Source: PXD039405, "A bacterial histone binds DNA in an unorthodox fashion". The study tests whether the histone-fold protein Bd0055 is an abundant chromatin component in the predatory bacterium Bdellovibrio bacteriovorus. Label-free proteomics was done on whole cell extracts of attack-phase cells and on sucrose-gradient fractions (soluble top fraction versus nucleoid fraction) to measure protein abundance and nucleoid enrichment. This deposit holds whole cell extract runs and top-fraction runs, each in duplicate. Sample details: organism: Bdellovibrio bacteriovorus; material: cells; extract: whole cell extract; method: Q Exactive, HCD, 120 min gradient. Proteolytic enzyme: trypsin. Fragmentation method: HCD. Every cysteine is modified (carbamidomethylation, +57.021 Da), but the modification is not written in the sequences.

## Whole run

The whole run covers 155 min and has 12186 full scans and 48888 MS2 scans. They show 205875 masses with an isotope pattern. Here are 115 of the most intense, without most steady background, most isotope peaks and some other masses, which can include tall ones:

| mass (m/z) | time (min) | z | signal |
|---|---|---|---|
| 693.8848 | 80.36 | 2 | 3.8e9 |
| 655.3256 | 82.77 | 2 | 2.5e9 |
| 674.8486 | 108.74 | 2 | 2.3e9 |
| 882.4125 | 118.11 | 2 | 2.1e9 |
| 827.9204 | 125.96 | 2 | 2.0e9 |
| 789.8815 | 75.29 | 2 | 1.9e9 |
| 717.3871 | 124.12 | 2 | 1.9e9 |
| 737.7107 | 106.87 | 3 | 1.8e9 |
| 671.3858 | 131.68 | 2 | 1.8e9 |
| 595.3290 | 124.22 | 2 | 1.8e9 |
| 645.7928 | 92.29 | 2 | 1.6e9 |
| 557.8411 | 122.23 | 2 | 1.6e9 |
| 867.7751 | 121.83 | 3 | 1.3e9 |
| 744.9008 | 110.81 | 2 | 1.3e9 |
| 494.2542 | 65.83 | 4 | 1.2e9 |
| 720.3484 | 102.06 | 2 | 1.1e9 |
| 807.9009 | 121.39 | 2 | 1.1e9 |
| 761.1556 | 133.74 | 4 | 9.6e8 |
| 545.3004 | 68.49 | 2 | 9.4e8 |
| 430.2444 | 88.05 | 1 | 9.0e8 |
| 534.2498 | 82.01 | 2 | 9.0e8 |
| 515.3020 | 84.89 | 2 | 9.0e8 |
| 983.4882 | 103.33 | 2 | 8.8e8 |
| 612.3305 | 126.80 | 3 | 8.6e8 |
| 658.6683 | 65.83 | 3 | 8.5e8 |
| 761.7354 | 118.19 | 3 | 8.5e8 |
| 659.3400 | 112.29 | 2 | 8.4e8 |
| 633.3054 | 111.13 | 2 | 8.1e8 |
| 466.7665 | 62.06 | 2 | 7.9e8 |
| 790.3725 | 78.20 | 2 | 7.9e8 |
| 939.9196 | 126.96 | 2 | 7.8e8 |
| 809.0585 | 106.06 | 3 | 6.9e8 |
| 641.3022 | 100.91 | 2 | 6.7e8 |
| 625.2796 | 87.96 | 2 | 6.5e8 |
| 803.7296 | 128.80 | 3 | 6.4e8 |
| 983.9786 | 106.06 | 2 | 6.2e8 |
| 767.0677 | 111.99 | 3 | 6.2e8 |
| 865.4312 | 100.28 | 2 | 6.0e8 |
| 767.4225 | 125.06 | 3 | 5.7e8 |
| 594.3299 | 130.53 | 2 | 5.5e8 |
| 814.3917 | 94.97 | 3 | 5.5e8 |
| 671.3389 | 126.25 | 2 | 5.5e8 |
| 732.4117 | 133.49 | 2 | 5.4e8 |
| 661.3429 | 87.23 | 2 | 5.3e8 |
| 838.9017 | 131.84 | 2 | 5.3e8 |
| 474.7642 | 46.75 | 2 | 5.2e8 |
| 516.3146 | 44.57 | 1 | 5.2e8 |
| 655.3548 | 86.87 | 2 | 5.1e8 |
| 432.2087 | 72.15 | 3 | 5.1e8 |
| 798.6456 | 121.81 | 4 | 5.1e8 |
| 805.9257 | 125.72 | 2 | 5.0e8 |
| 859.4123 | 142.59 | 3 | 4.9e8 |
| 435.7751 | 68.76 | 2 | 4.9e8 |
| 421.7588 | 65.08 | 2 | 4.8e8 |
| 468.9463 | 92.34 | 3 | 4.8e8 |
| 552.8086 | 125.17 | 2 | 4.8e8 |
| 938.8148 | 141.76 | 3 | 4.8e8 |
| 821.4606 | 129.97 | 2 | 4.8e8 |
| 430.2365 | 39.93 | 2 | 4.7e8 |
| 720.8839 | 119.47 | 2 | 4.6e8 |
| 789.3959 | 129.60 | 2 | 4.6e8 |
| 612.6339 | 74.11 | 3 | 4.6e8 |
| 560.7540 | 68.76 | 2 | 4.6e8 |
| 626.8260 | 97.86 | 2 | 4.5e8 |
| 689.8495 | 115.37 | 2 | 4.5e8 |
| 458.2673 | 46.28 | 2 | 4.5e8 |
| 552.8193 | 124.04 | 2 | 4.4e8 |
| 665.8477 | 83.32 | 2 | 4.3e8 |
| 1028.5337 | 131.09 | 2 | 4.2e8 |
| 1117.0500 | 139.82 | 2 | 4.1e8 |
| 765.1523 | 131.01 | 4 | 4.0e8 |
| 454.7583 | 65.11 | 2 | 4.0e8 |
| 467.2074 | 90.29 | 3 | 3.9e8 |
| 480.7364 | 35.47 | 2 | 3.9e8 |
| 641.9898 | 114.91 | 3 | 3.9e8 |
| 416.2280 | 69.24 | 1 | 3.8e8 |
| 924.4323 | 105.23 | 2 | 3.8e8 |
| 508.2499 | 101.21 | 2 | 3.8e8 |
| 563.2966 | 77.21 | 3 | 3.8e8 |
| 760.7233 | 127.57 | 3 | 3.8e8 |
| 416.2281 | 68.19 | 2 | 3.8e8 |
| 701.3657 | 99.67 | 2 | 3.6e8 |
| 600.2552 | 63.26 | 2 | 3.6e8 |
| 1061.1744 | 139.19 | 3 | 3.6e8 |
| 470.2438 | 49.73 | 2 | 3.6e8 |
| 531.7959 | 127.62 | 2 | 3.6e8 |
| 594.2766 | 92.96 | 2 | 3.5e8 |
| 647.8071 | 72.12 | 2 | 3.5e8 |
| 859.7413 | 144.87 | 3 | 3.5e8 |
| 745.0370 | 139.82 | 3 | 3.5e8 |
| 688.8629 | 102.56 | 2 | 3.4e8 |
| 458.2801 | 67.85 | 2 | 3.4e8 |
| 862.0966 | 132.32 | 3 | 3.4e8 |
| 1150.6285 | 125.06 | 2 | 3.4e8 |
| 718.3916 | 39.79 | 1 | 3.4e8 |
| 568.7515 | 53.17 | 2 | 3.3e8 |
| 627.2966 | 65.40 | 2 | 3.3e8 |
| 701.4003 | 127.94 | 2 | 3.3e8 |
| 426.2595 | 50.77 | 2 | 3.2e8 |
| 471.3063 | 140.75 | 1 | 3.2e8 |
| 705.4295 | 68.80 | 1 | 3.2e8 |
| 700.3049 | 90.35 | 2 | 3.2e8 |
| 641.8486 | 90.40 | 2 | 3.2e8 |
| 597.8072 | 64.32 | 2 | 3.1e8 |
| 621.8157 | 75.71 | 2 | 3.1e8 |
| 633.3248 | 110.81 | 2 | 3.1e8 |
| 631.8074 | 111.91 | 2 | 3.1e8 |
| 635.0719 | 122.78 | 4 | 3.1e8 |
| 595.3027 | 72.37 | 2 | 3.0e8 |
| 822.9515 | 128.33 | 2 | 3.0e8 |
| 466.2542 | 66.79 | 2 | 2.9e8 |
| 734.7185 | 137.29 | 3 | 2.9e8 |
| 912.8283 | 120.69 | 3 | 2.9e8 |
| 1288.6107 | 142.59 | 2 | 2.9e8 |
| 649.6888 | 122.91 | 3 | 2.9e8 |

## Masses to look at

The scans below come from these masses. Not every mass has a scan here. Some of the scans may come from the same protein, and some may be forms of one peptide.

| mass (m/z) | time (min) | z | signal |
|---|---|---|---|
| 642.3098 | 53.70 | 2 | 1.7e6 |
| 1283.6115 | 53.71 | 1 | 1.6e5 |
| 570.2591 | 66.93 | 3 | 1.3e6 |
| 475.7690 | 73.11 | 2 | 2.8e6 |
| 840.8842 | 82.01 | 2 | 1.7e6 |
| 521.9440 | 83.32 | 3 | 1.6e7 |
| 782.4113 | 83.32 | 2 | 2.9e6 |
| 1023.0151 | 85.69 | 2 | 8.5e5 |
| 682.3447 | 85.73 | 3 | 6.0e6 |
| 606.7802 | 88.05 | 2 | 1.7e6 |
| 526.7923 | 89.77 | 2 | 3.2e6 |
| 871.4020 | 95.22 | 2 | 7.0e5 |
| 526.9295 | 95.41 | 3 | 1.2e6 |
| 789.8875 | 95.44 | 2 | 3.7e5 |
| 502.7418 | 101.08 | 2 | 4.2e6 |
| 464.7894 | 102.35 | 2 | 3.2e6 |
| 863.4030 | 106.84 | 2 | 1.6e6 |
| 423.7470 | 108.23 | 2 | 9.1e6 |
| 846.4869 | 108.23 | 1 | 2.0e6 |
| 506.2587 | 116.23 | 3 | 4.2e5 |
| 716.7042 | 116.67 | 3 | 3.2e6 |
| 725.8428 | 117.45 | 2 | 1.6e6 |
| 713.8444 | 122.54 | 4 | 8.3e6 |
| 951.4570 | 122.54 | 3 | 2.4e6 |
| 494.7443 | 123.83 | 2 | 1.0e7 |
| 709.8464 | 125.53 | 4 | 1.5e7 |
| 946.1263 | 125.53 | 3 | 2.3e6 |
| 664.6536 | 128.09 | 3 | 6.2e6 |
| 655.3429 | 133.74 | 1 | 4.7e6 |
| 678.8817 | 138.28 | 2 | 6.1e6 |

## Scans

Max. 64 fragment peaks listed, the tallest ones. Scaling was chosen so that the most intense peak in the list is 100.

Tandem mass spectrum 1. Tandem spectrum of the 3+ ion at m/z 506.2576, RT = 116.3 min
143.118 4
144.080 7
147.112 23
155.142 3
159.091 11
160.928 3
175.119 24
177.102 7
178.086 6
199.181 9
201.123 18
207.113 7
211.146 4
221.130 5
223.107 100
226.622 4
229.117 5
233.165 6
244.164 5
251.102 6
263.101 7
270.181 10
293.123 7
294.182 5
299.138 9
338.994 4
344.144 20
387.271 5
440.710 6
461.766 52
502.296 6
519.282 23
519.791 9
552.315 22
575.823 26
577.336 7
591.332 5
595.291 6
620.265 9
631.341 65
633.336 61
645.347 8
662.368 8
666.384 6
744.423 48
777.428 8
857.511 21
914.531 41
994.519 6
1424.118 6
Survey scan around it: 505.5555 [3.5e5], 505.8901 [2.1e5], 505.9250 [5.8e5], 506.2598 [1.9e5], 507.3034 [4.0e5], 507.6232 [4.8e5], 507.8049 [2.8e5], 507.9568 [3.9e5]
Best match: SYDLDFLAPYRR isolated at M+1 - 99%
Source protein: ABC-type transporter (Bd2207, Q6ML16)
Interpreted peaks: 175.12 is y1 | 591.33 is y4 | 662.37 is y5 | 461.77 is y7++ | 519.28 is y8++ | 575.82 is y9++ | 633.34 is y10++ | 251.10 is b2 | 645.35 is y5-NH3 | 223.11 is a2 | 201.12 is int(DL-CO) | 229.12 is int(DL) | 263.10 is int(DF) | 344.14 is int(DLD)

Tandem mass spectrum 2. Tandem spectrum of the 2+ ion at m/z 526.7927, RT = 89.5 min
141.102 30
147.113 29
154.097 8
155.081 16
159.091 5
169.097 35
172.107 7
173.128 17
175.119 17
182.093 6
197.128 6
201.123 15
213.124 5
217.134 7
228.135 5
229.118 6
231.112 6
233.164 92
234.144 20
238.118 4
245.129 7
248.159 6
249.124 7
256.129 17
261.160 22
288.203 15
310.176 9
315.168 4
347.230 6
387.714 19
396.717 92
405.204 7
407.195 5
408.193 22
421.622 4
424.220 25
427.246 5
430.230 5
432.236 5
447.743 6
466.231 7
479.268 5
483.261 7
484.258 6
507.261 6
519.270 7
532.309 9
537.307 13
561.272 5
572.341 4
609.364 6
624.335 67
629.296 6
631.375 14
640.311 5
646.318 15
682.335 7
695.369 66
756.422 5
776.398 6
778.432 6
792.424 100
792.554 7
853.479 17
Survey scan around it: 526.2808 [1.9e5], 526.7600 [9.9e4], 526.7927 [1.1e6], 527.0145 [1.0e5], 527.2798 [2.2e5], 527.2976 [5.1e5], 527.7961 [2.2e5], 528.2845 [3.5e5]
Best match: FLPASLNYK - 99%
Source protein: Putative Zn-dependent protease (Bd1975, Q6MLN2)
Interpreted peaks: 147.11 is y1 | 310.18 is y2 | 424.22 is y3 | 537.31 is y4 | 624.34 is y5 | 695.37 is y6 | 792.42 is y7 | 396.72 is y7++ | 261.16 is b2 | 407.20 is y3-NH3 | 387.71 is y7-H2O++ | 233.16 is a2 | 141.10 is int(PA-CO) | 169.10 is int(PA) | 173.13 is int(SL-CO) | 201.12 is int(SL) | 228.14 is int(LN) | 238.12 is int(PAS-H2O) | 256.13 is int(PAS) | 315.17 is int(SLN) | 646.32 is int(PASLNY)

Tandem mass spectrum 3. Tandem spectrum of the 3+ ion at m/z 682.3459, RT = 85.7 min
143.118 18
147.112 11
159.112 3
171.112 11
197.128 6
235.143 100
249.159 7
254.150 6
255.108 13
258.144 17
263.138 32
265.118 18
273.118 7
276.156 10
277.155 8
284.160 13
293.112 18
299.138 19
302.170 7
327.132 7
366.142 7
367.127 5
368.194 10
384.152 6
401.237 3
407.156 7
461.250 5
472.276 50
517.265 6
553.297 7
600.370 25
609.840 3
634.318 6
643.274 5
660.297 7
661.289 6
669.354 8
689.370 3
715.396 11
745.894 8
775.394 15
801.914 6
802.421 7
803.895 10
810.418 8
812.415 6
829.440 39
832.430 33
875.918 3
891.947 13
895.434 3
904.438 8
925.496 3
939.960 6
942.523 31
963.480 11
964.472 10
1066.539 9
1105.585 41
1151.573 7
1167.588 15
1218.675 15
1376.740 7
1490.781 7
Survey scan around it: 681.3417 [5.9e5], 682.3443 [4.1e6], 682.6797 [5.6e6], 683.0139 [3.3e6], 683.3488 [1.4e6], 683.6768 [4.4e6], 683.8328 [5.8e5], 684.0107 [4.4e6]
Best match: VYYENGTLYINDKPVEK - 99%
Source protein: Signal peptidase I (lepB, Q6MPK1)
Interpreted peaks: 147.11 is y1 | 276.16 is y2 | 472.28 is y4 | 600.37 is y5 | 715.40 is y6 | 829.44 is y7 | 942.52 is y8 | 1105.59 is y9 | 553.30 is y9++ | 1218.68 is y10 | 609.84 is y10++ | 1376.74 is y12 | 1490.78 is y13 | 745.89 is y13++ | 810.42 is y14++ | 891.95 is y15++ | 263.14 is b2 | 258.14 is y2-H2O | 812.42 is y7-NH3 | 925.50 is y8-NH3 | 964.47 is y16-H2O++ | 235.14 is a2 | 197.13 is int(PV) | 249.16 is int(LY-CO) | 255.11 is int(NGT-H2O) | 265.12 is int(YE-CO) | 273.12 is int(NGT) | 277.16 is int(LY) | 293.11 is int(YE) | 299.14 is int(YY-CO) | 327.13 is int(YY) | 407.16 is int(YEN)

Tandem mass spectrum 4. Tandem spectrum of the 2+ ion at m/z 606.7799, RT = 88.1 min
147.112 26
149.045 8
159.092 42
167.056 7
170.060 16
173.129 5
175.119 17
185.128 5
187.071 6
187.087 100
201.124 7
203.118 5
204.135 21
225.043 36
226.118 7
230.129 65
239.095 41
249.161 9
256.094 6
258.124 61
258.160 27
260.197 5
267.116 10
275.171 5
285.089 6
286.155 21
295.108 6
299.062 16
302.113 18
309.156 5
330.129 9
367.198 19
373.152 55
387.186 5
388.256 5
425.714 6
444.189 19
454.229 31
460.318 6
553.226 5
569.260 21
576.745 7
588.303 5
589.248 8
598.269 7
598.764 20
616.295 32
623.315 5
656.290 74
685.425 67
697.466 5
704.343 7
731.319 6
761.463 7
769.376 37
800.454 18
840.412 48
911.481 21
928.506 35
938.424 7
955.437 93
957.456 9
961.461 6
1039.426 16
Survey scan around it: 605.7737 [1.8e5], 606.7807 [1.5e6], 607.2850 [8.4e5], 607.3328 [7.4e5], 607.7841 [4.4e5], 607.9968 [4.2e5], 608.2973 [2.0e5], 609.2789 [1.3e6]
Best match: AWDAISDSYGK - 99%
Source protein: Coiled coil domain-containing protein (Bd3498, Q6MHP2)
Interpreted peaks: 147.11 is y1 | 204.14 is y2 | 367.20 is y3 | 454.23 is y4 | 569.26 is y5 | 656.29 is y6 | 769.38 is y7 | 840.41 is y8 | 955.44 is y9 | 258.12 is b2 | 373.15 is b3 | 444.19 is b4 | 230.13 is a2 | 598.27 is precursor-NH3++ | 173.13 is int(IS-CO) | 185.13 is int(AI) | 187.07 is int(DA) | 201.12 is int(IS) | 302.11 is int(WD) | 387.19 is int(DAIS) | 159.09 is imm. W

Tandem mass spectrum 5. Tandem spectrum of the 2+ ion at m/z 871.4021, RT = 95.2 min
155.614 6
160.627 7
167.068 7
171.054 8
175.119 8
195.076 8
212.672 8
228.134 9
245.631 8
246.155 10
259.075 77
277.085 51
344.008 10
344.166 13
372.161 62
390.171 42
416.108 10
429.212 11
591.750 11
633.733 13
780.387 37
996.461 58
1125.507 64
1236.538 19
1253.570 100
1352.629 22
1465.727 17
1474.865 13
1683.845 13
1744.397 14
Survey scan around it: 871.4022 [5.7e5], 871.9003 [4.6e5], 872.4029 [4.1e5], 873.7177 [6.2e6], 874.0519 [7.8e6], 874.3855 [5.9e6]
Best match: EM[Oxidation]LVQETDYELEAR - 99%
Source protein: ABC-type transporter (Bd2207, Q6ML16)
Interpreted peaks: 175.12 is y1 | 246.16 is y2 | 780.39 is y6 | 996.46 is y8 | 1125.51 is y9 | 1253.57 is y10 | 1352.63 is y11 | 1465.73 is y12 | 277.09 is b2 | 390.17 is b3 | 1236.54 is y10-NH3 | 259.08 is b2-H2O | 372.16 is b3-H2O | 228.13 is int(VQ)

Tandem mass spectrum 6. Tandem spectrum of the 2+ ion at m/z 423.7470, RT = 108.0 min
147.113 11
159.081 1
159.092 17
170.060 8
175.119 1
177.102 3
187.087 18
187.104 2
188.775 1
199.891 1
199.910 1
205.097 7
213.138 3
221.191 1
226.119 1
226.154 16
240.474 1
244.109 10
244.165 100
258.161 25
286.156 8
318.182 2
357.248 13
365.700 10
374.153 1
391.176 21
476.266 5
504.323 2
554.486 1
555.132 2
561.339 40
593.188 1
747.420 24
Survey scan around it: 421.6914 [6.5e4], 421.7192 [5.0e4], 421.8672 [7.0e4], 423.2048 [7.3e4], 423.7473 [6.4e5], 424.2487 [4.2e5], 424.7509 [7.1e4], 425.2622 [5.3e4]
Best match: VWGFLPK - 99%
Source protein: Signal peptidase I (lepB, Q6MPK1)
Interpreted peaks: 147.11 is y1 | 244.17 is y2 | 357.25 is y3 | 504.32 is y4 | 561.34 is y5 | 747.42 is y6 | 286.16 is b2 | 226.15 is y2-H2O | 365.70 is y6-NH3++ | 258.16 is a2 | 177.10 is int(GF-CO) | 205.10 is int(GF) | 244.11 is int(WG) | 318.18 is int(GFL) | 391.18 is int(WGF) | 159.09 is imm. W

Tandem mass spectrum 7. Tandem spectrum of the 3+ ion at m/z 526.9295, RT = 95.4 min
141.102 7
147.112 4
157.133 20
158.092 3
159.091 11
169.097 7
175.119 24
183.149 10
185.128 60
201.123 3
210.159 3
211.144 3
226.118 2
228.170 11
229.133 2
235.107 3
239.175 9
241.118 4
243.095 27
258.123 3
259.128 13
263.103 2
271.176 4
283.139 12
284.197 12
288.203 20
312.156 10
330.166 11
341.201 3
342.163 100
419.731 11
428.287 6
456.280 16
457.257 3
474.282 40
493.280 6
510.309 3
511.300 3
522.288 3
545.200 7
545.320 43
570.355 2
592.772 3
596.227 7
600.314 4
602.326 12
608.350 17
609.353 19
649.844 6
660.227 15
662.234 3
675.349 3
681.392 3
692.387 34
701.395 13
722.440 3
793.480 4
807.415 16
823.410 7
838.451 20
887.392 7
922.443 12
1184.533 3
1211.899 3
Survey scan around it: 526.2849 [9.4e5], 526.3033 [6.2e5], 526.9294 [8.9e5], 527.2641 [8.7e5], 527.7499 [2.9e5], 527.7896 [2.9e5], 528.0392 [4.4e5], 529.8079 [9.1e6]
Best match: KVPANM[Oxidation]DDFAWLR - 99%
Source protein: Signal peptidase I (lepB, Q6MPK1)
Interpreted peaks: 175.12 is y1 | 288.20 is y2 | 474.28 is y3 | 545.32 is y4 | 692.39 is y5 | 807.42 is y6 | 922.44 is y7 | 228.17 is b2 | 510.31 is b5 | 887.39 is b8 | 158.09 is y1-NH3 | 271.18 is y2-NH3 | 457.26 is y3-NH3 | 229.13 is y3-NH3++ | 210.16 is b2-H2O | 211.14 is b2-NH3 | 493.28 is b5-NH3 | 283.14 is int(PAN) | 545.20 is int(PANM[Oxidation]D) | 660.23 is int(PANM[Oxidation]DD) | 159.09 is imm. W

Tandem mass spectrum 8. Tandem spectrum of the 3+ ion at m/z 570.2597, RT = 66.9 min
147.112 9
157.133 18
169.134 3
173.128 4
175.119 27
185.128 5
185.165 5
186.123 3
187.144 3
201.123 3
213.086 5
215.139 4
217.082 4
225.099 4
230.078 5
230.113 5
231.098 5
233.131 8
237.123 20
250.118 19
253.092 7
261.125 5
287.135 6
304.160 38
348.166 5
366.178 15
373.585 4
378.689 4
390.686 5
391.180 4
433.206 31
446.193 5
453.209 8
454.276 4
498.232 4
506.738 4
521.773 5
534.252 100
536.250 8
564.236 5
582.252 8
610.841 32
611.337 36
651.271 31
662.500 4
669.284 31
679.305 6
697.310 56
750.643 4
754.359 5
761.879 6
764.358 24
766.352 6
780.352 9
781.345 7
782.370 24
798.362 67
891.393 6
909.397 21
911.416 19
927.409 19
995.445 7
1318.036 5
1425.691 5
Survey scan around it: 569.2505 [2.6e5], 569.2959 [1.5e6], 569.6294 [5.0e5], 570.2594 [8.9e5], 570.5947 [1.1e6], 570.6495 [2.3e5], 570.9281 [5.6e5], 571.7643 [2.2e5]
Best match: none found

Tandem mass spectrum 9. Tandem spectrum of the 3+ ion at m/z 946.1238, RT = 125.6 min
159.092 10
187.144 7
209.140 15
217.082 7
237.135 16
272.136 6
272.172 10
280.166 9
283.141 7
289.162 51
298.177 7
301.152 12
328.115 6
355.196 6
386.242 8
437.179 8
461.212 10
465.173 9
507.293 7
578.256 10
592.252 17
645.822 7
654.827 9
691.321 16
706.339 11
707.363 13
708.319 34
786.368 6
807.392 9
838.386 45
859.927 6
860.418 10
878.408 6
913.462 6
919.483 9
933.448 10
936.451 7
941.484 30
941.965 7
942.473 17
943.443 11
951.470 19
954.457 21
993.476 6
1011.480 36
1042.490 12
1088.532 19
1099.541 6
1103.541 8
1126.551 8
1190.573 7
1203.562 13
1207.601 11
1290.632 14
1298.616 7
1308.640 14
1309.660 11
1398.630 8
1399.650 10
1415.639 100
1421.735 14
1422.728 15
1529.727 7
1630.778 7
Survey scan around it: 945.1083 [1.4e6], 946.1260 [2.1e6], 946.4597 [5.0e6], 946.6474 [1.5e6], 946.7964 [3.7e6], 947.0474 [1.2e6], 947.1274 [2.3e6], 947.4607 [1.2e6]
Best match: KGDIYETFGPVTIPDDHLFVMGDNR - 99%
Source protein: Signal peptidase I (lepB, Q6MPK1)
Interpreted peaks: 289.16 is y2 | 461.21 is y4 | 592.25 is y5 | 691.32 is y6 | 838.39 is y7 | 951.47 is y8 | 1088.53 is y9 | 1203.56 is y10 | 1415.64 is y12 | 708.32 is y12++ | 913.46 is y16++ | 941.97 is y17++ | 301.15 is b3 | 706.34 is b6 | 807.39 is b7 | 954.46 is b8 | 1011.48 is b9 | 1207.60 is b11 | 1308.64 is b12 | 654.83 is b12++ | 1421.74 is b13 | 943.44 is b17++ | 272.14 is y2-NH3 | 933.45 is y8-H2O | 1398.63 is y12-NH3 | 283.14 is b3-H2O | 936.45 is b8-H2O | 993.48 is b9-H2O | 1190.57 is b11-NH3 | 1290.63 is b12-H2O | 645.82 is b12-H2O++ | 280.17 is int(PVT-H2O) | 298.18 is int(PVT) | 328.12 is int(PDD) | 355.20 is int(GPVT) | 465.17 is int(PDDH) | 578.26 is int(PDDHL) | 1422.73 is b13 isotope

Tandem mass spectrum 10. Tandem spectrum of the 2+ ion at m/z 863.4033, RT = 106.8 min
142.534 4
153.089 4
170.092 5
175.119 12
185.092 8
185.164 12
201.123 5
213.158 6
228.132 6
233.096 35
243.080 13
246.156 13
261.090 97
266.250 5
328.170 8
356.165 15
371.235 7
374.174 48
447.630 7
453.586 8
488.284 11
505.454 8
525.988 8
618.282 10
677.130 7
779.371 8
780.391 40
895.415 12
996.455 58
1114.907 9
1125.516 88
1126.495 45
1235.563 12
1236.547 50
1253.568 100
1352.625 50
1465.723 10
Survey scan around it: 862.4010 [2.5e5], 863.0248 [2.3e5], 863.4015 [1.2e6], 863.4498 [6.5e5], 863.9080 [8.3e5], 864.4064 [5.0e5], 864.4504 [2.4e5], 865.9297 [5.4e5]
Against scan 5, the neutral mass is about 16.00 Da lighter. The peaks in common include scan 5's y1, y2, y6, y8, y9, y10, y11 and y12. Shifted by that mass: that scan's b2 to 261.09, b3 to 374.17.
Best match: EMLVQETDYELEAR - 99%
Source protein: ABC-type transporter (Bd2207, Q6ML16)
Interpreted peaks: 175.12 is y1 | 246.16 is y2 | 488.28 is y4 | 780.39 is y6 | 895.42 is y7 | 996.46 is y8 | 1125.52 is y9 | 1253.57 is y10 | 1352.63 is y11 | 1465.72 is y12 | 261.09 is b2 | 374.17 is b3 | 1235.56 is y10-H2O | 1236.55 is y10-NH3 | 618.28 is y10-H2O++ | 243.08 is b2-H2O | 356.17 is b3-H2O | 233.10 is a2 | 185.16 is int(LV-CO) | 213.16 is int(LV) | 228.13 is int(VQ)

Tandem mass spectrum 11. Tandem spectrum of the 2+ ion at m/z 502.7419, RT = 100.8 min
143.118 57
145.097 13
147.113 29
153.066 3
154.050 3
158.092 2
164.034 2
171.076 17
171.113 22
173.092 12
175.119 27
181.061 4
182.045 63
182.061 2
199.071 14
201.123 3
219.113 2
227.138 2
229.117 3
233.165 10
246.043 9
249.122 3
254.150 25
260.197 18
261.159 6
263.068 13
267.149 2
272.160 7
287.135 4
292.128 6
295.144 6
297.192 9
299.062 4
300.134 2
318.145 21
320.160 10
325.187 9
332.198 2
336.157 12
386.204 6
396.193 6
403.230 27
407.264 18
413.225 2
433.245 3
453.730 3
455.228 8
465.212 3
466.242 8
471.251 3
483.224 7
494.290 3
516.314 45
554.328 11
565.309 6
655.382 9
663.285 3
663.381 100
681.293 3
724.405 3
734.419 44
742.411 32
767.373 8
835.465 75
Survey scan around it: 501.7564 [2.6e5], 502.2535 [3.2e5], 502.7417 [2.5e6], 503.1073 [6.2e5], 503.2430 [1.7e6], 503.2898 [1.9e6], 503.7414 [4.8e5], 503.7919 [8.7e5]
Best match: DM[Oxidation]STFFIK - 90%
Source protein: Signal peptidase I (lepB, Q6MPK1)
Interpreted peaks: 147.11 is y1 | 260.20 is y2 | 407.26 is y3 | 554.33 is y4 | 655.38 is y5 | 742.41 is y6 | 263.07 is b2 | 724.41 is y6-H2O | 199.07 is b2-CH4SO
Probably mixed in: GITAFIVER/2 at m/z 503.29, with 171.11 is b2 | 175.12 is y1 | 272.16 is b3 | 403.23 is y3 | 516.31 is y4 | 663.38 is y5 | 734.42 is y6 | 835.47 is y7

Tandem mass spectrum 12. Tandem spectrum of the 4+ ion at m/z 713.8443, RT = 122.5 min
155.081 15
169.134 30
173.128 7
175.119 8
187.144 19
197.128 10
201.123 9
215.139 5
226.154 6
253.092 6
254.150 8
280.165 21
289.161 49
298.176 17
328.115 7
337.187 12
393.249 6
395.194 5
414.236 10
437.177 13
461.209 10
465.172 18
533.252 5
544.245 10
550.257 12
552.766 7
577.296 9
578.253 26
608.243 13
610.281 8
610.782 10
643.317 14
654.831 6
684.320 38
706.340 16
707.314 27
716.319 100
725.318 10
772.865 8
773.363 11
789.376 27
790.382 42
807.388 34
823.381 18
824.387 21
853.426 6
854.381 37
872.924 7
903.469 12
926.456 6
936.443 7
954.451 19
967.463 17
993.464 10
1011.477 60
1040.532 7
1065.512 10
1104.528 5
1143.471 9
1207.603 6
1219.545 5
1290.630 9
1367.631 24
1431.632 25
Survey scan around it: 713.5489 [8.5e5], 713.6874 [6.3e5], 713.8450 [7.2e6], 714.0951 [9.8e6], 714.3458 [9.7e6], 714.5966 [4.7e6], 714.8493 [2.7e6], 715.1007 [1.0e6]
Against scan 9, this peptide measures about 16.00 Da heavier. Recurring here: scan 9's b6, b7, b8, b9, b11, b12++, y2 and y4. Moved by the same mass: that scan's y5 to 608.24, y6 to 707.31, y7 to 854.38, y8 to 967.46, y9 to 1104.53.
Best match: KGDIYETFGPVTIPDDHLFVM[Oxidation]GDNR - 99%
Source protein: Signal peptidase I (lepB, Q6MPK1)
Interpreted peaks: 175.12 is y1 | 289.16 is y2 | 461.21 is y4 | 608.24 is y5 | 707.31 is y6 | 854.38 is y7 | 967.46 is y8 | 1104.53 is y9 | 552.77 is y9++ | 1219.55 is y10 | 610.28 is y10++ | 1431.63 is y12 | 716.32 is y12++ | 772.87 is y13++ | 823.38 is y14++ | 872.92 is y15++ | 414.24 is b4 | 577.30 is b5 | 706.34 is b6 | 807.39 is b7 | 954.45 is b8 | 1011.48 is b9 | 1207.60 is b11 | 654.83 is b12++ | 643.32 is y6-CH4SO | 790.38 is y7-CH4SO | 903.47 is y8-CH4SO | 1040.53 is y9-CH4SO | 544.25 is y9-NH3++ | 1367.63 is y12-CH4SO | 684.32 is y12-CH4SO++ | 1065.51 is y19-NH3++ | 789.38 is b7-H2O | 395.19 is b7-H2O++ | 936.44 is b8-H2O | 993.46 is b9-H2O | 1290.63 is b12-H2O | 926.46 is a8 | 155.08 is int(GP) | 169.13 is int(PV-CO) | 173.13 is int(VT-CO) | 187.14 is int(TI-CO) | 197.13 is int(PV) | 201.12 is int(VT) | 215.14 is int(TI) | 253.09 is int(DH) | 254.15 is int(GPV) | 280.17 is int(PVT-H2O) | 298.18 is int(PVT) | 328.12 is int(PDD) | 465.17 is int(PDDH) | 578.25 is int(PDDHL) | 610.78 is y10++ isotope | 773.36 is y13++ isotope

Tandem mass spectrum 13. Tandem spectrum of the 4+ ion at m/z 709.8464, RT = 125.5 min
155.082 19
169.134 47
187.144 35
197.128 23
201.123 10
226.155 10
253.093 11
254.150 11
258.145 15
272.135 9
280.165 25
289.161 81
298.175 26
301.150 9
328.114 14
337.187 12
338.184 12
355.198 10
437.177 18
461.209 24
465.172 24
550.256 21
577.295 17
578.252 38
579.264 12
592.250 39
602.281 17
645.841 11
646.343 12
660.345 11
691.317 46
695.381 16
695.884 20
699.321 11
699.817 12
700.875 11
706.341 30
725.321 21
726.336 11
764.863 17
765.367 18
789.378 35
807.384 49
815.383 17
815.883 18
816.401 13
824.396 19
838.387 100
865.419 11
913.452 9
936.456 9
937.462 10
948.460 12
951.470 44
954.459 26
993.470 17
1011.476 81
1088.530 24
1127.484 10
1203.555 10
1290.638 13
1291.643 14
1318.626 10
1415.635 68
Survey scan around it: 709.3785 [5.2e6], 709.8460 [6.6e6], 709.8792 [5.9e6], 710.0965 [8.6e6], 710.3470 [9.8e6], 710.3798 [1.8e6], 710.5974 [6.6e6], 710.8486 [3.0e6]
The same neutral mass as scan 9, at another charge and at about the same time. Recurring here: that scan's y5, y6, y7, y8, y9, y10, y12 and y16++.
Best match: KGDIYETFGPVTIPDDHLFVMGDNR - 99%
Source protein: Signal peptidase I (lepB, Q6MPK1)
Interpreted peaks: 289.16 is y2 | 461.21 is y4 | 592.25 is y5 | 691.32 is y6 | 838.39 is y7 | 951.47 is y8 | 1088.53 is y9 | 1203.56 is y10 | 602.28 is y10++ | 1415.64 is y12 | 764.86 is y13++ | 815.38 is y14++ | 913.45 is y16++ | 301.15 is b3 | 577.30 is b5 | 706.34 is b6 | 807.38 is b7 | 954.46 is b8 | 1011.48 is b9 | 272.14 is y2-NH3 | 699.32 is y12-H2O++ | 789.38 is b7-H2O | 993.47 is b9-H2O | 1290.64 is b12-H2O | 155.08 is int(GP) | 169.13 is int(PV-CO) | 197.13 is int(PV) | 201.12 is int(VT) | 253.09 is int(DH) | 254.15 is int(GPV) | 280.17 is int(PVT-H2O) | 298.18 is int(PVT) | 328.11 is int(PDD) | 355.20 is int(GPVT) | 465.17 is int(PDDH) | 578.25 is int(PDDHL) | 725.32 is int(PDDHLF) | 699.82 is y12-H2O++ isotope | 765.37 is y13++ isotope | 815.88 is y14++ isotope | 1291.64 is b12-H2O isotope

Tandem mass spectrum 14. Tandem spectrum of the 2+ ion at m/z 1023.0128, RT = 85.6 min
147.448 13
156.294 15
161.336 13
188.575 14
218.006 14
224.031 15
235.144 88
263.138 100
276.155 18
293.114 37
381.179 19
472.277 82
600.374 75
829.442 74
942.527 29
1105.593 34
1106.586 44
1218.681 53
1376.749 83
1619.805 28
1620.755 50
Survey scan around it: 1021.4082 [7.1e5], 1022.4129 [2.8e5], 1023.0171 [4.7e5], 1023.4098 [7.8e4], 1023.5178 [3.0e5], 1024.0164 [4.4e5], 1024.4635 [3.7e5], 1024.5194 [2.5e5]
The same neutral mass as scan 3, in a different charge state and at about the same time. The peaks in common include that scan's y2, y4, y5, y7, y8, y9, y10 and y12.
Best match: VYYENGTLYINDKPVEK - 99%
Source protein: Signal peptidase I (lepB, Q6MPK1)
Interpreted peaks: 276.16 is y2 | 472.28 is y4 | 600.37 is y5 | 829.44 is y7 | 942.53 is y8 | 1105.59 is y9 | 1218.68 is y10 | 1376.75 is y12 | 1619.81 is y14 | 263.14 is b2 | 235.14 is a2 | 293.11 is int(YE)

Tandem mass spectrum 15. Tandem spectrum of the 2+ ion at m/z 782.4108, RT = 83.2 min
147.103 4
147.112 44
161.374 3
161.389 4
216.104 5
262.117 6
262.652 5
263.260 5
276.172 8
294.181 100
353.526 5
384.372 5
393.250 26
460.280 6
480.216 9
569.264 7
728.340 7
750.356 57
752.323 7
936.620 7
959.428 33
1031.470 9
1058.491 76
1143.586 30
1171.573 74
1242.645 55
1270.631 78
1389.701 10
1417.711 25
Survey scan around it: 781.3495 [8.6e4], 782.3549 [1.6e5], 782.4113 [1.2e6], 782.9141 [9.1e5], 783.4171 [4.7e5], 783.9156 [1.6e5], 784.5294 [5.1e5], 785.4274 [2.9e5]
Best match: FNEPERGEVIVFK - 98%
Source protein: Signal peptidase I (lepB, Q6MPK1)
Interpreted peaks: 147.11 is y1 | 294.18 is y2 | 393.25 is y3 | 262.12 is b2 | 959.43 is b8 | 480.22 is b8++ | 1058.49 is b9 | 1171.57 is b10 | 1270.63 is b11 | 1417.71 is b12 | 276.17 is y2-H2O | 1143.59 is a10 | 1242.65 is a11 | 569.26 is int(PERGE)

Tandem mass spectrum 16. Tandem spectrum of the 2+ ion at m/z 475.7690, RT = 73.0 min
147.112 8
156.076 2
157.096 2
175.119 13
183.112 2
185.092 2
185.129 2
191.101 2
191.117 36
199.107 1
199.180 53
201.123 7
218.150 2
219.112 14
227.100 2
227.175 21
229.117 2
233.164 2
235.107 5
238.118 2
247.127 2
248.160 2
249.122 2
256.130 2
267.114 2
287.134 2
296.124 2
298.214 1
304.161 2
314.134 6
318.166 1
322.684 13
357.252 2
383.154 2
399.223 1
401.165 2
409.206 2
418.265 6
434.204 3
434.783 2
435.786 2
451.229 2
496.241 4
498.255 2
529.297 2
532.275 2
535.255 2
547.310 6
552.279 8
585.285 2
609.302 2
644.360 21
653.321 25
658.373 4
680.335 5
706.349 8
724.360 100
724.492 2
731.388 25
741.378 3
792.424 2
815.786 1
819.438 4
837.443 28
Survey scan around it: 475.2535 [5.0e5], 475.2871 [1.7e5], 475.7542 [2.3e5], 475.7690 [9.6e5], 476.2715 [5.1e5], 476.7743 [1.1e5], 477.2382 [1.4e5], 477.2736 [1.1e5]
Best match: ILATTFER - 99%
Source protein: ABC-type transporter (Bd2207, Q6ML16)
Interpreted peaks: 175.12 is y1 | 304.16 is y2 | 451.23 is y3 | 552.28 is y4 | 653.32 is y5 | 724.36 is y6 | 837.44 is y7 | 227.18 is b2 | 298.21 is b3 | 287.13 is y2-NH3 | 434.20 is y3-NH3 | 535.26 is y4-NH3 | 706.35 is y6-H2O | 819.44 is y7-H2O | 199.18 is a2 | 185.13 is int(LA) | 249.12 is int(TF)

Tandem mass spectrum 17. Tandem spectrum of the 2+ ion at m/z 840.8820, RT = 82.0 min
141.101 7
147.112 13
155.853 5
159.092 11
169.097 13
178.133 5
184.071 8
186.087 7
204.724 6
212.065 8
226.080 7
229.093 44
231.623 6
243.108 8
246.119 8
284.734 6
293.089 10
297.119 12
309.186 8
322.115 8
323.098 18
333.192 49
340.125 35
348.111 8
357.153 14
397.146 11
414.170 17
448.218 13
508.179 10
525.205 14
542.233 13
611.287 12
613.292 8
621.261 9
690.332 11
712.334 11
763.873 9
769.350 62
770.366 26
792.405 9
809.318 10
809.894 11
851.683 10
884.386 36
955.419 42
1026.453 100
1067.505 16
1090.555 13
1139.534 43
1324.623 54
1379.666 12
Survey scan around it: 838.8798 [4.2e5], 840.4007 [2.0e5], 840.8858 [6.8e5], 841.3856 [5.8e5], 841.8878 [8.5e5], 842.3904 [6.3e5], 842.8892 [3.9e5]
Best match: NNQGQIAADGTYDWK - 99%
Source protein: ABC-type transporter (Bd2207, Q6ML16)
Interpreted peaks: 147.11 is y1 | 333.19 is y2 | 448.22 is y3 | 611.29 is y4 | 712.33 is y5 | 769.35 is y6 | 884.39 is y7 | 955.42 is y8 | 1026.45 is y9 | 1139.53 is y10 | 1324.62 is y12 | 229.09 is b2 | 357.15 is b3 | 414.17 is b4 | 542.23 is b5 | 212.07 is b2-NH3 | 340.13 is b3-NH3 | 397.15 is b4-NH3 | 525.21 is b5-NH3 | 186.09 is int(QG) | 243.11 is int(NQ) | 159.09 is imm. W

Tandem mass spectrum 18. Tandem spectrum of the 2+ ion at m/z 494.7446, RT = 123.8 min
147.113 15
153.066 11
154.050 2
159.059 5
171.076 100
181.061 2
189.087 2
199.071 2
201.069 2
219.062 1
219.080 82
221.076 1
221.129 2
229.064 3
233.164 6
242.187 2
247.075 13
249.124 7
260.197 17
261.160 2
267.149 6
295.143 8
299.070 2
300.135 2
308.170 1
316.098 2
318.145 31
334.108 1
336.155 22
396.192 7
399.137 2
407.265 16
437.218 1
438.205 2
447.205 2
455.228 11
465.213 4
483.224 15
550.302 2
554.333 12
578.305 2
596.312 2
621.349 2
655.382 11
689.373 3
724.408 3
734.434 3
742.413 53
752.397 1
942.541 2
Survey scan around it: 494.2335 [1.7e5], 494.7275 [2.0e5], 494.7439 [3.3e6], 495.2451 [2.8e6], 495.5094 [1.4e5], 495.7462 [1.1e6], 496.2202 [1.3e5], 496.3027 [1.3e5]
Compared with scan 11, this peptide measures about 15.99 Da lighter. Shared peaks include that scan's y1, y2, y3, y4, y5 and y6. Moved by the same mass: scan 11's b2 to 247.08.
Best match: DMSTFFIK - 99%
Source protein: Signal peptidase I (lepB, Q6MPK1)
Interpreted peaks: 147.11 is y1 | 260.20 is y2 | 407.27 is y3 | 554.33 is y4 | 655.38 is y5 | 742.41 is y6 | 247.08 is b2 | 334.11 is b3 | 242.19 is y2-H2O | 724.41 is y6-H2O | 229.06 is b2-H2O | 316.10 is b3-H2O | 219.08 is a2 | 171.08 is int(ST-H2O) | 189.09 is int(ST) | 221.13 is int(TF-CO) | 233.16 is int(FI-CO) | 249.12 is int(TF) | 261.16 is int(FI) | 267.15 is int(FF-CO) | 295.14 is int(FF) | 318.15 is int(STF-H2O) | 336.16 is int(STF) | 396.19 is int(TFF) | 483.22 is int(STFF)

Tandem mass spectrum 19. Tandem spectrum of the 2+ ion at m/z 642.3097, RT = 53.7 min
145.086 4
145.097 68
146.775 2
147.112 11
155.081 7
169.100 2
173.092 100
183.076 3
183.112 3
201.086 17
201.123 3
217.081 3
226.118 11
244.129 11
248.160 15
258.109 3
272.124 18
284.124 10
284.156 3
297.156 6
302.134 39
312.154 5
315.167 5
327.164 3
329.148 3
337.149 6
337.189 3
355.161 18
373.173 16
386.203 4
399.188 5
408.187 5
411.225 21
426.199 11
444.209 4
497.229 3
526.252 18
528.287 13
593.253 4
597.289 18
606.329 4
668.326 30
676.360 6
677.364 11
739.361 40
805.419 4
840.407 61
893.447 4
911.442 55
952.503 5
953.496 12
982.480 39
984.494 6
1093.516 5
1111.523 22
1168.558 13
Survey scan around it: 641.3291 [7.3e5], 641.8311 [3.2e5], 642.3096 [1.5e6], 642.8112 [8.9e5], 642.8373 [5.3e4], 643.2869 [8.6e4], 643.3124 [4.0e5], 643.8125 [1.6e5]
Best match: TAEAATAAADYTK - 99%
Source protein: Coiled coil domain-containing protein (Bd3498, Q6MHP2)
Interpreted peaks: 147.11 is y1 | 248.16 is y2 | 411.23 is y3 | 526.25 is y4 | 597.29 is y5 | 668.33 is y6 | 739.36 is y7 | 840.41 is y8 | 911.44 is y9 | 982.48 is y10 | 1111.52 is y11 | 173.09 is b2 | 302.13 is b3 | 373.17 is b4 | 444.21 is b5 | 893.45 is y9-H2O | 1093.52 is y11-H2O | 155.08 is b2-H2O | 284.12 is b3-H2O | 355.16 is b4-H2O | 426.20 is b5-H2O | 145.10 is a2 | 183.08 is int(AE-H2O) | 201.09 is int(AE) | 226.12 is int(AAT-H2O) | 244.13 is int(AAT) | 258.11 is int(AAD) | 272.12 is int(AEA) | 315.17 is int(AATA) | 329.15 is int(AAAD)

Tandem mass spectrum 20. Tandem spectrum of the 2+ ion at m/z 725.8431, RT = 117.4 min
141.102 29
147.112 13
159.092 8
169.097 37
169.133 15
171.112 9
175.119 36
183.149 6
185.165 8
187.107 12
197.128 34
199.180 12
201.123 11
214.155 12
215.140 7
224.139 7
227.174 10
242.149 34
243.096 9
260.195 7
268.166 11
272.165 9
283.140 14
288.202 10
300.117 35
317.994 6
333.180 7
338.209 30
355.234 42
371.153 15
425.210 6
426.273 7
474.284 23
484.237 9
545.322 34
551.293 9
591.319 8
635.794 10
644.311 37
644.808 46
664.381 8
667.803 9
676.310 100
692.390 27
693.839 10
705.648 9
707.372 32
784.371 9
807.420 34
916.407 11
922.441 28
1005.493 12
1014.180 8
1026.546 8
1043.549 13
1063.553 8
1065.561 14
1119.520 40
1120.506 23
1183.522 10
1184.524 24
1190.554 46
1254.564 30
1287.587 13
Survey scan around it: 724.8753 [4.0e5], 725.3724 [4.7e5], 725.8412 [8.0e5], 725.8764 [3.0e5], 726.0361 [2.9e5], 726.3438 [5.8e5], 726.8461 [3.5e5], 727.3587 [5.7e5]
Against scan 7, the neutral mass is about 128.10 Da lighter. The peaks in common include scan 7's y1, y2, y3, y4, y5, y6 and y7.
Best match: VPANM[Oxidation]DDFAWLR - 99%
Source protein: Signal peptidase I (lepB, Q6MPK1)
Interpreted peaks: 175.12 is y1 | 288.20 is y2 | 474.28 is y3 | 545.32 is y4 | 692.39 is y5 | 807.42 is y6 | 922.44 is y7 | 1183.52 is y9 | 1254.56 is y10 | 676.31 is y11++ | 197.13 is b2 | 268.17 is b3 | 1119.52 is y9-CH4SO | 1190.55 is y10-CH4SO | 644.31 is y11-CH4SO++ | 667.80 is y11-NH3++ | 169.13 is a2 | 283.14 is int(PAN) | 159.09 is imm. W | 644.81 is y11-CH4SO++ isotope

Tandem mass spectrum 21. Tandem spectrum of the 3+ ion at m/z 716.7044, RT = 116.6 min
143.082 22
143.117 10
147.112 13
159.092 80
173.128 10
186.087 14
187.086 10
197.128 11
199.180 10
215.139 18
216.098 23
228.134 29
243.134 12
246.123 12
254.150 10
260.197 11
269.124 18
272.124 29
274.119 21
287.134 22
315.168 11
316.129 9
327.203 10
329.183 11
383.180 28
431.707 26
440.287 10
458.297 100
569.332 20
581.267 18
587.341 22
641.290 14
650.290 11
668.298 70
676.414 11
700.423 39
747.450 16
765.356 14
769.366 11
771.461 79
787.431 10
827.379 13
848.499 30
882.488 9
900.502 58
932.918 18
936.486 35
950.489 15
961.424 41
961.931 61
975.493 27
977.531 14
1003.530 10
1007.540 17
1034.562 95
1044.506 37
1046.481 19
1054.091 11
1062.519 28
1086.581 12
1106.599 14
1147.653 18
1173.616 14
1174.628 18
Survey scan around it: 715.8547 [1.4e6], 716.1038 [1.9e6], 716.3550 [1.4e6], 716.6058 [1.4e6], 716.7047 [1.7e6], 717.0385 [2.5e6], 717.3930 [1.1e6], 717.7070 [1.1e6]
Best match: SLQHDSPPLSWEAIEPTLK - 99%
Source protein: ABC-type transporter (Bd2207, Q6ML16)
Interpreted peaks: 147.11 is y1 | 260.20 is y2 | 458.30 is y4 | 587.34 is y5 | 700.42 is y6 | 771.46 is y7 | 900.50 is y8 | 1086.58 is y9 | 1173.62 is y10 | 329.18 is b3 | 581.27 is b5 | 668.30 is b6 | 765.36 is b7 | 383.18 is b7++ | 431.71 is b8++ | 975.49 is b9 | 1062.52 is b10 | 440.29 is y4-H2O | 569.33 is y5-H2O | 882.49 is y8-H2O | 650.29 is b6-H2O | 1044.51 is b10-H2O | 173.13 is a2 | 197.13 is int(TL-H2O) | 215.14 is int(TL) | 243.13 is int(IE) | 246.12 is int(SW-CO) | 274.12 is int(SW) | 316.13 is int(WE) | 159.09 is imm. W | 1174.63 is y10 isotope

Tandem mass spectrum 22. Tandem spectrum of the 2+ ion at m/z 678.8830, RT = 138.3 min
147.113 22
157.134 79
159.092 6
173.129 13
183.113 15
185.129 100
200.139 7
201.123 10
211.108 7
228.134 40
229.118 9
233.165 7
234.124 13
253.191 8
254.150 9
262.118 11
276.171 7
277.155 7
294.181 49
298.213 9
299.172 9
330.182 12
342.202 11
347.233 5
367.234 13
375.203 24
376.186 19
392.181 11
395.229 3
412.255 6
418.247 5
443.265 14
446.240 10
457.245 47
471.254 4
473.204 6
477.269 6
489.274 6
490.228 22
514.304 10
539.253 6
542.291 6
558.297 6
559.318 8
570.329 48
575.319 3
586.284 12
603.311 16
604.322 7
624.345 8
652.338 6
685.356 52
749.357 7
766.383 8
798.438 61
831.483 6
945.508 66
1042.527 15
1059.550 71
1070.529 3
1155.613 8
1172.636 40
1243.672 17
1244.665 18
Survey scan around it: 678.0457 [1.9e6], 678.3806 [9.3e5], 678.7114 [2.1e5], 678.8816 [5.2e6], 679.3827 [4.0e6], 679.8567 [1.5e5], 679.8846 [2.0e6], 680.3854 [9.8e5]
Best match: LALNFLDLYFK - 99%
Source protein: ABC-type transporter (Bd2207, Q6ML16)
Interpreted peaks: 147.11 is y1 | 294.18 is y2 | 457.25 is y3 | 570.33 is y4 | 685.36 is y5 | 798.44 is y6 | 945.51 is y7 | 1059.55 is y8 | 1172.64 is y9 | 1243.67 is y10 | 185.13 is b2 | 298.21 is b3 | 412.26 is b4 | 276.17 is y2-H2O | 277.16 is y2-NH3 | 1042.53 is y8-NH3 | 1155.61 is y9-NH3 | 395.23 is b4-NH3 | 157.13 is a2 | 200.14 is int(LN-CO) | 201.12 is int(LD-CO) | 228.13 is int(LN) | 229.12 is int(LD) | 234.12 is int(NF-CO) | 262.12 is int(NF) | 299.17 is int(ALN) | 342.20 is int(LDL) | 375.20 is int(LNF) | 376.19 is int(FLD) | 392.18 is int(DLY) | 446.24 is int(ALNF) | 489.27 is int(FLDL) | 490.23 is int(NFLD) | 539.25 is int(DLYF) | 1244.67 is y10 isotope

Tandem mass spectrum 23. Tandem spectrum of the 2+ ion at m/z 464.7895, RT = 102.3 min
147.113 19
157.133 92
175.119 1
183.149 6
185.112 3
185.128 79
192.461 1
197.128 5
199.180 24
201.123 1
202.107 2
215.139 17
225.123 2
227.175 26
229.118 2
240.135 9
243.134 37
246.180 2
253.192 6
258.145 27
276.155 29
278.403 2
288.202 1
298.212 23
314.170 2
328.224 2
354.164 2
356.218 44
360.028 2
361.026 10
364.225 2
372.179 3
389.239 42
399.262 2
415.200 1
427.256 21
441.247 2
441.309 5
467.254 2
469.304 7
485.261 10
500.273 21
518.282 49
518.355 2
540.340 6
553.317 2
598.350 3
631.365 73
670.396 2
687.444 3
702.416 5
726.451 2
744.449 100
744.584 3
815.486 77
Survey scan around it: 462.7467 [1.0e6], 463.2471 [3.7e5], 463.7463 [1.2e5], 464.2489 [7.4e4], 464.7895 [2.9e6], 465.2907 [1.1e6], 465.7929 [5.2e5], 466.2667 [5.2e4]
Best match: LALLEIEK - 99%
Source protein: ABC-type transporter (Bd2207, Q6ML16)
Interpreted peaks: 147.11 is y1 | 276.16 is y2 | 389.24 is y3 | 518.28 is y4 | 631.37 is y5 | 744.45 is y6 | 815.49 is y7 | 185.13 is b2 | 298.21 is b3 | 540.34 is b5 | 258.15 is y2-H2O | 500.27 is y4-H2O | 157.13 is a2 | 199.18 is int(LL-CO) | 215.14 is int(LE-CO) | 225.12 is int(LE-H2O) | 227.18 is int(LL) | 243.13 is int(LE) | 354.16 is int(EIE-H2O) | 356.22 is int(LLE) | 372.18 is int(EIE) | 427.26 is int(ALLE) | 469.30 is int(LLEI) | 485.26 is int(LEIE)

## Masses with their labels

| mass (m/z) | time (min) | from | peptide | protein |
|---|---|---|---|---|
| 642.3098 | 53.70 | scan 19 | TAEAATAAADYTK | Coiled coil domain-containing protein (Q6MHP2) |
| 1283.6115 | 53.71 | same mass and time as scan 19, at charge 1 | TAEAATAAADYTK | Coiled coil domain-containing protein (Q6MHP2) |
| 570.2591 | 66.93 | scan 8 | unknown | - |
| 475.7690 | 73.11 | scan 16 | ILATTFER | ABC-type transporter (Q6ML16) |
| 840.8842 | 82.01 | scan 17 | NNQGQIAADGTYDWK | ABC-type transporter (Q6ML16) |
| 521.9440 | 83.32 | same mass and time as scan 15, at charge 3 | FNEPERGEVIVFK | lepB |
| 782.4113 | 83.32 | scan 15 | FNEPERGEVIVFK | lepB |
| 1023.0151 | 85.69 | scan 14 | VYYENGTLYINDKPVEK | lepB |
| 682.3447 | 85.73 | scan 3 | VYYENGTLYINDKPVEK | lepB |
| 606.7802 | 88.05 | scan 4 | AWDAISDSYGK | Coiled coil domain-containing protein (Q6MHP2) |
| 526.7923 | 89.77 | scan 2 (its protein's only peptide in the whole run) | FLPASLNYK | Putative Zn-dependent protease (Q6MLN2) (rests on one peptide) |
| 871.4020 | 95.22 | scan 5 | EM[Oxidation]LVQETDYELEAR | ABC-type transporter (Q6ML16) |
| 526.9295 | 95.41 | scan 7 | KVPANM[Oxidation]DDFAWLR | lepB |
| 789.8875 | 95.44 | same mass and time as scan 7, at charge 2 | KVPANM[Oxidation]DDFAWLR | lepB |
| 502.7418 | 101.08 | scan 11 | DM[Oxidation]STFFIK | lepB |
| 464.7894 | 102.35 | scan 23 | LALLEIEK | ABC-type transporter (Q6ML16) |
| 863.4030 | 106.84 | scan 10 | EMLVQETDYELEAR | ABC-type transporter (Q6ML16) |
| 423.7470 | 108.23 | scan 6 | VWGFLPK | lepB |
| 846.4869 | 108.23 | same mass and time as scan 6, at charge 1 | VWGFLPK | lepB |
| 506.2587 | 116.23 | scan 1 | SYDLDFLAPYRR isolated at M+1 | ABC-type transporter (Q6ML16) |
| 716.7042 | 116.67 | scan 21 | SLQHDSPPLSWEAIEPTLK | ABC-type transporter (Q6ML16) |
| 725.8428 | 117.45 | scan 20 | VPANM[Oxidation]DDFAWLR | lepB |
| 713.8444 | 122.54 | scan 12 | KGDIYETFGPVTIPDDHLFVM[Oxidation]GDNR | lepB |
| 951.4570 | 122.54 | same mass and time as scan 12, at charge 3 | KGDIYETFGPVTIPDDHLFVM[Oxidation]GDNR | lepB |
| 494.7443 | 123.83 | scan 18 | DMSTFFIK | lepB |
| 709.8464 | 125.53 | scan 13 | KGDIYETFGPVTIPDDHLFVMGDNR | lepB |
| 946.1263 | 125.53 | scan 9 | KGDIYETFGPVTIPDDHLFVMGDNR | lepB |
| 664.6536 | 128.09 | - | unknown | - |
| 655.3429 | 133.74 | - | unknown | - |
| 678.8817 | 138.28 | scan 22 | LALNFLDLYFK | ABC-type transporter (Q6ML16) |

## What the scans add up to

- Scans 1, 5, 10, 16, 17, 21, 22 and 23: 7 peptides of ABC-type transporter (Bd2207, Q6ML16). These scans cover residues 105-123, 131-138, 206-219, 248-255, 275-285, 324-335 and 389-403 of its 466 residues.
- Scans 3, 6, 7, 9, 11, 12, 13, 14, 15, 18 and 20: 7 peptides of Signal peptidase I (lepB, Q6MPK1). These scans cover residues 80-92, 96-103, 113-142, 184-208 and 216-222 of its 262 residues.
- Scans 4 and 19: 2 peptides of Coiled coil domain-containing protein (Bd3498, Q6MHP2). These scans cover residues 29-41 and 119-129 of its 138 residues.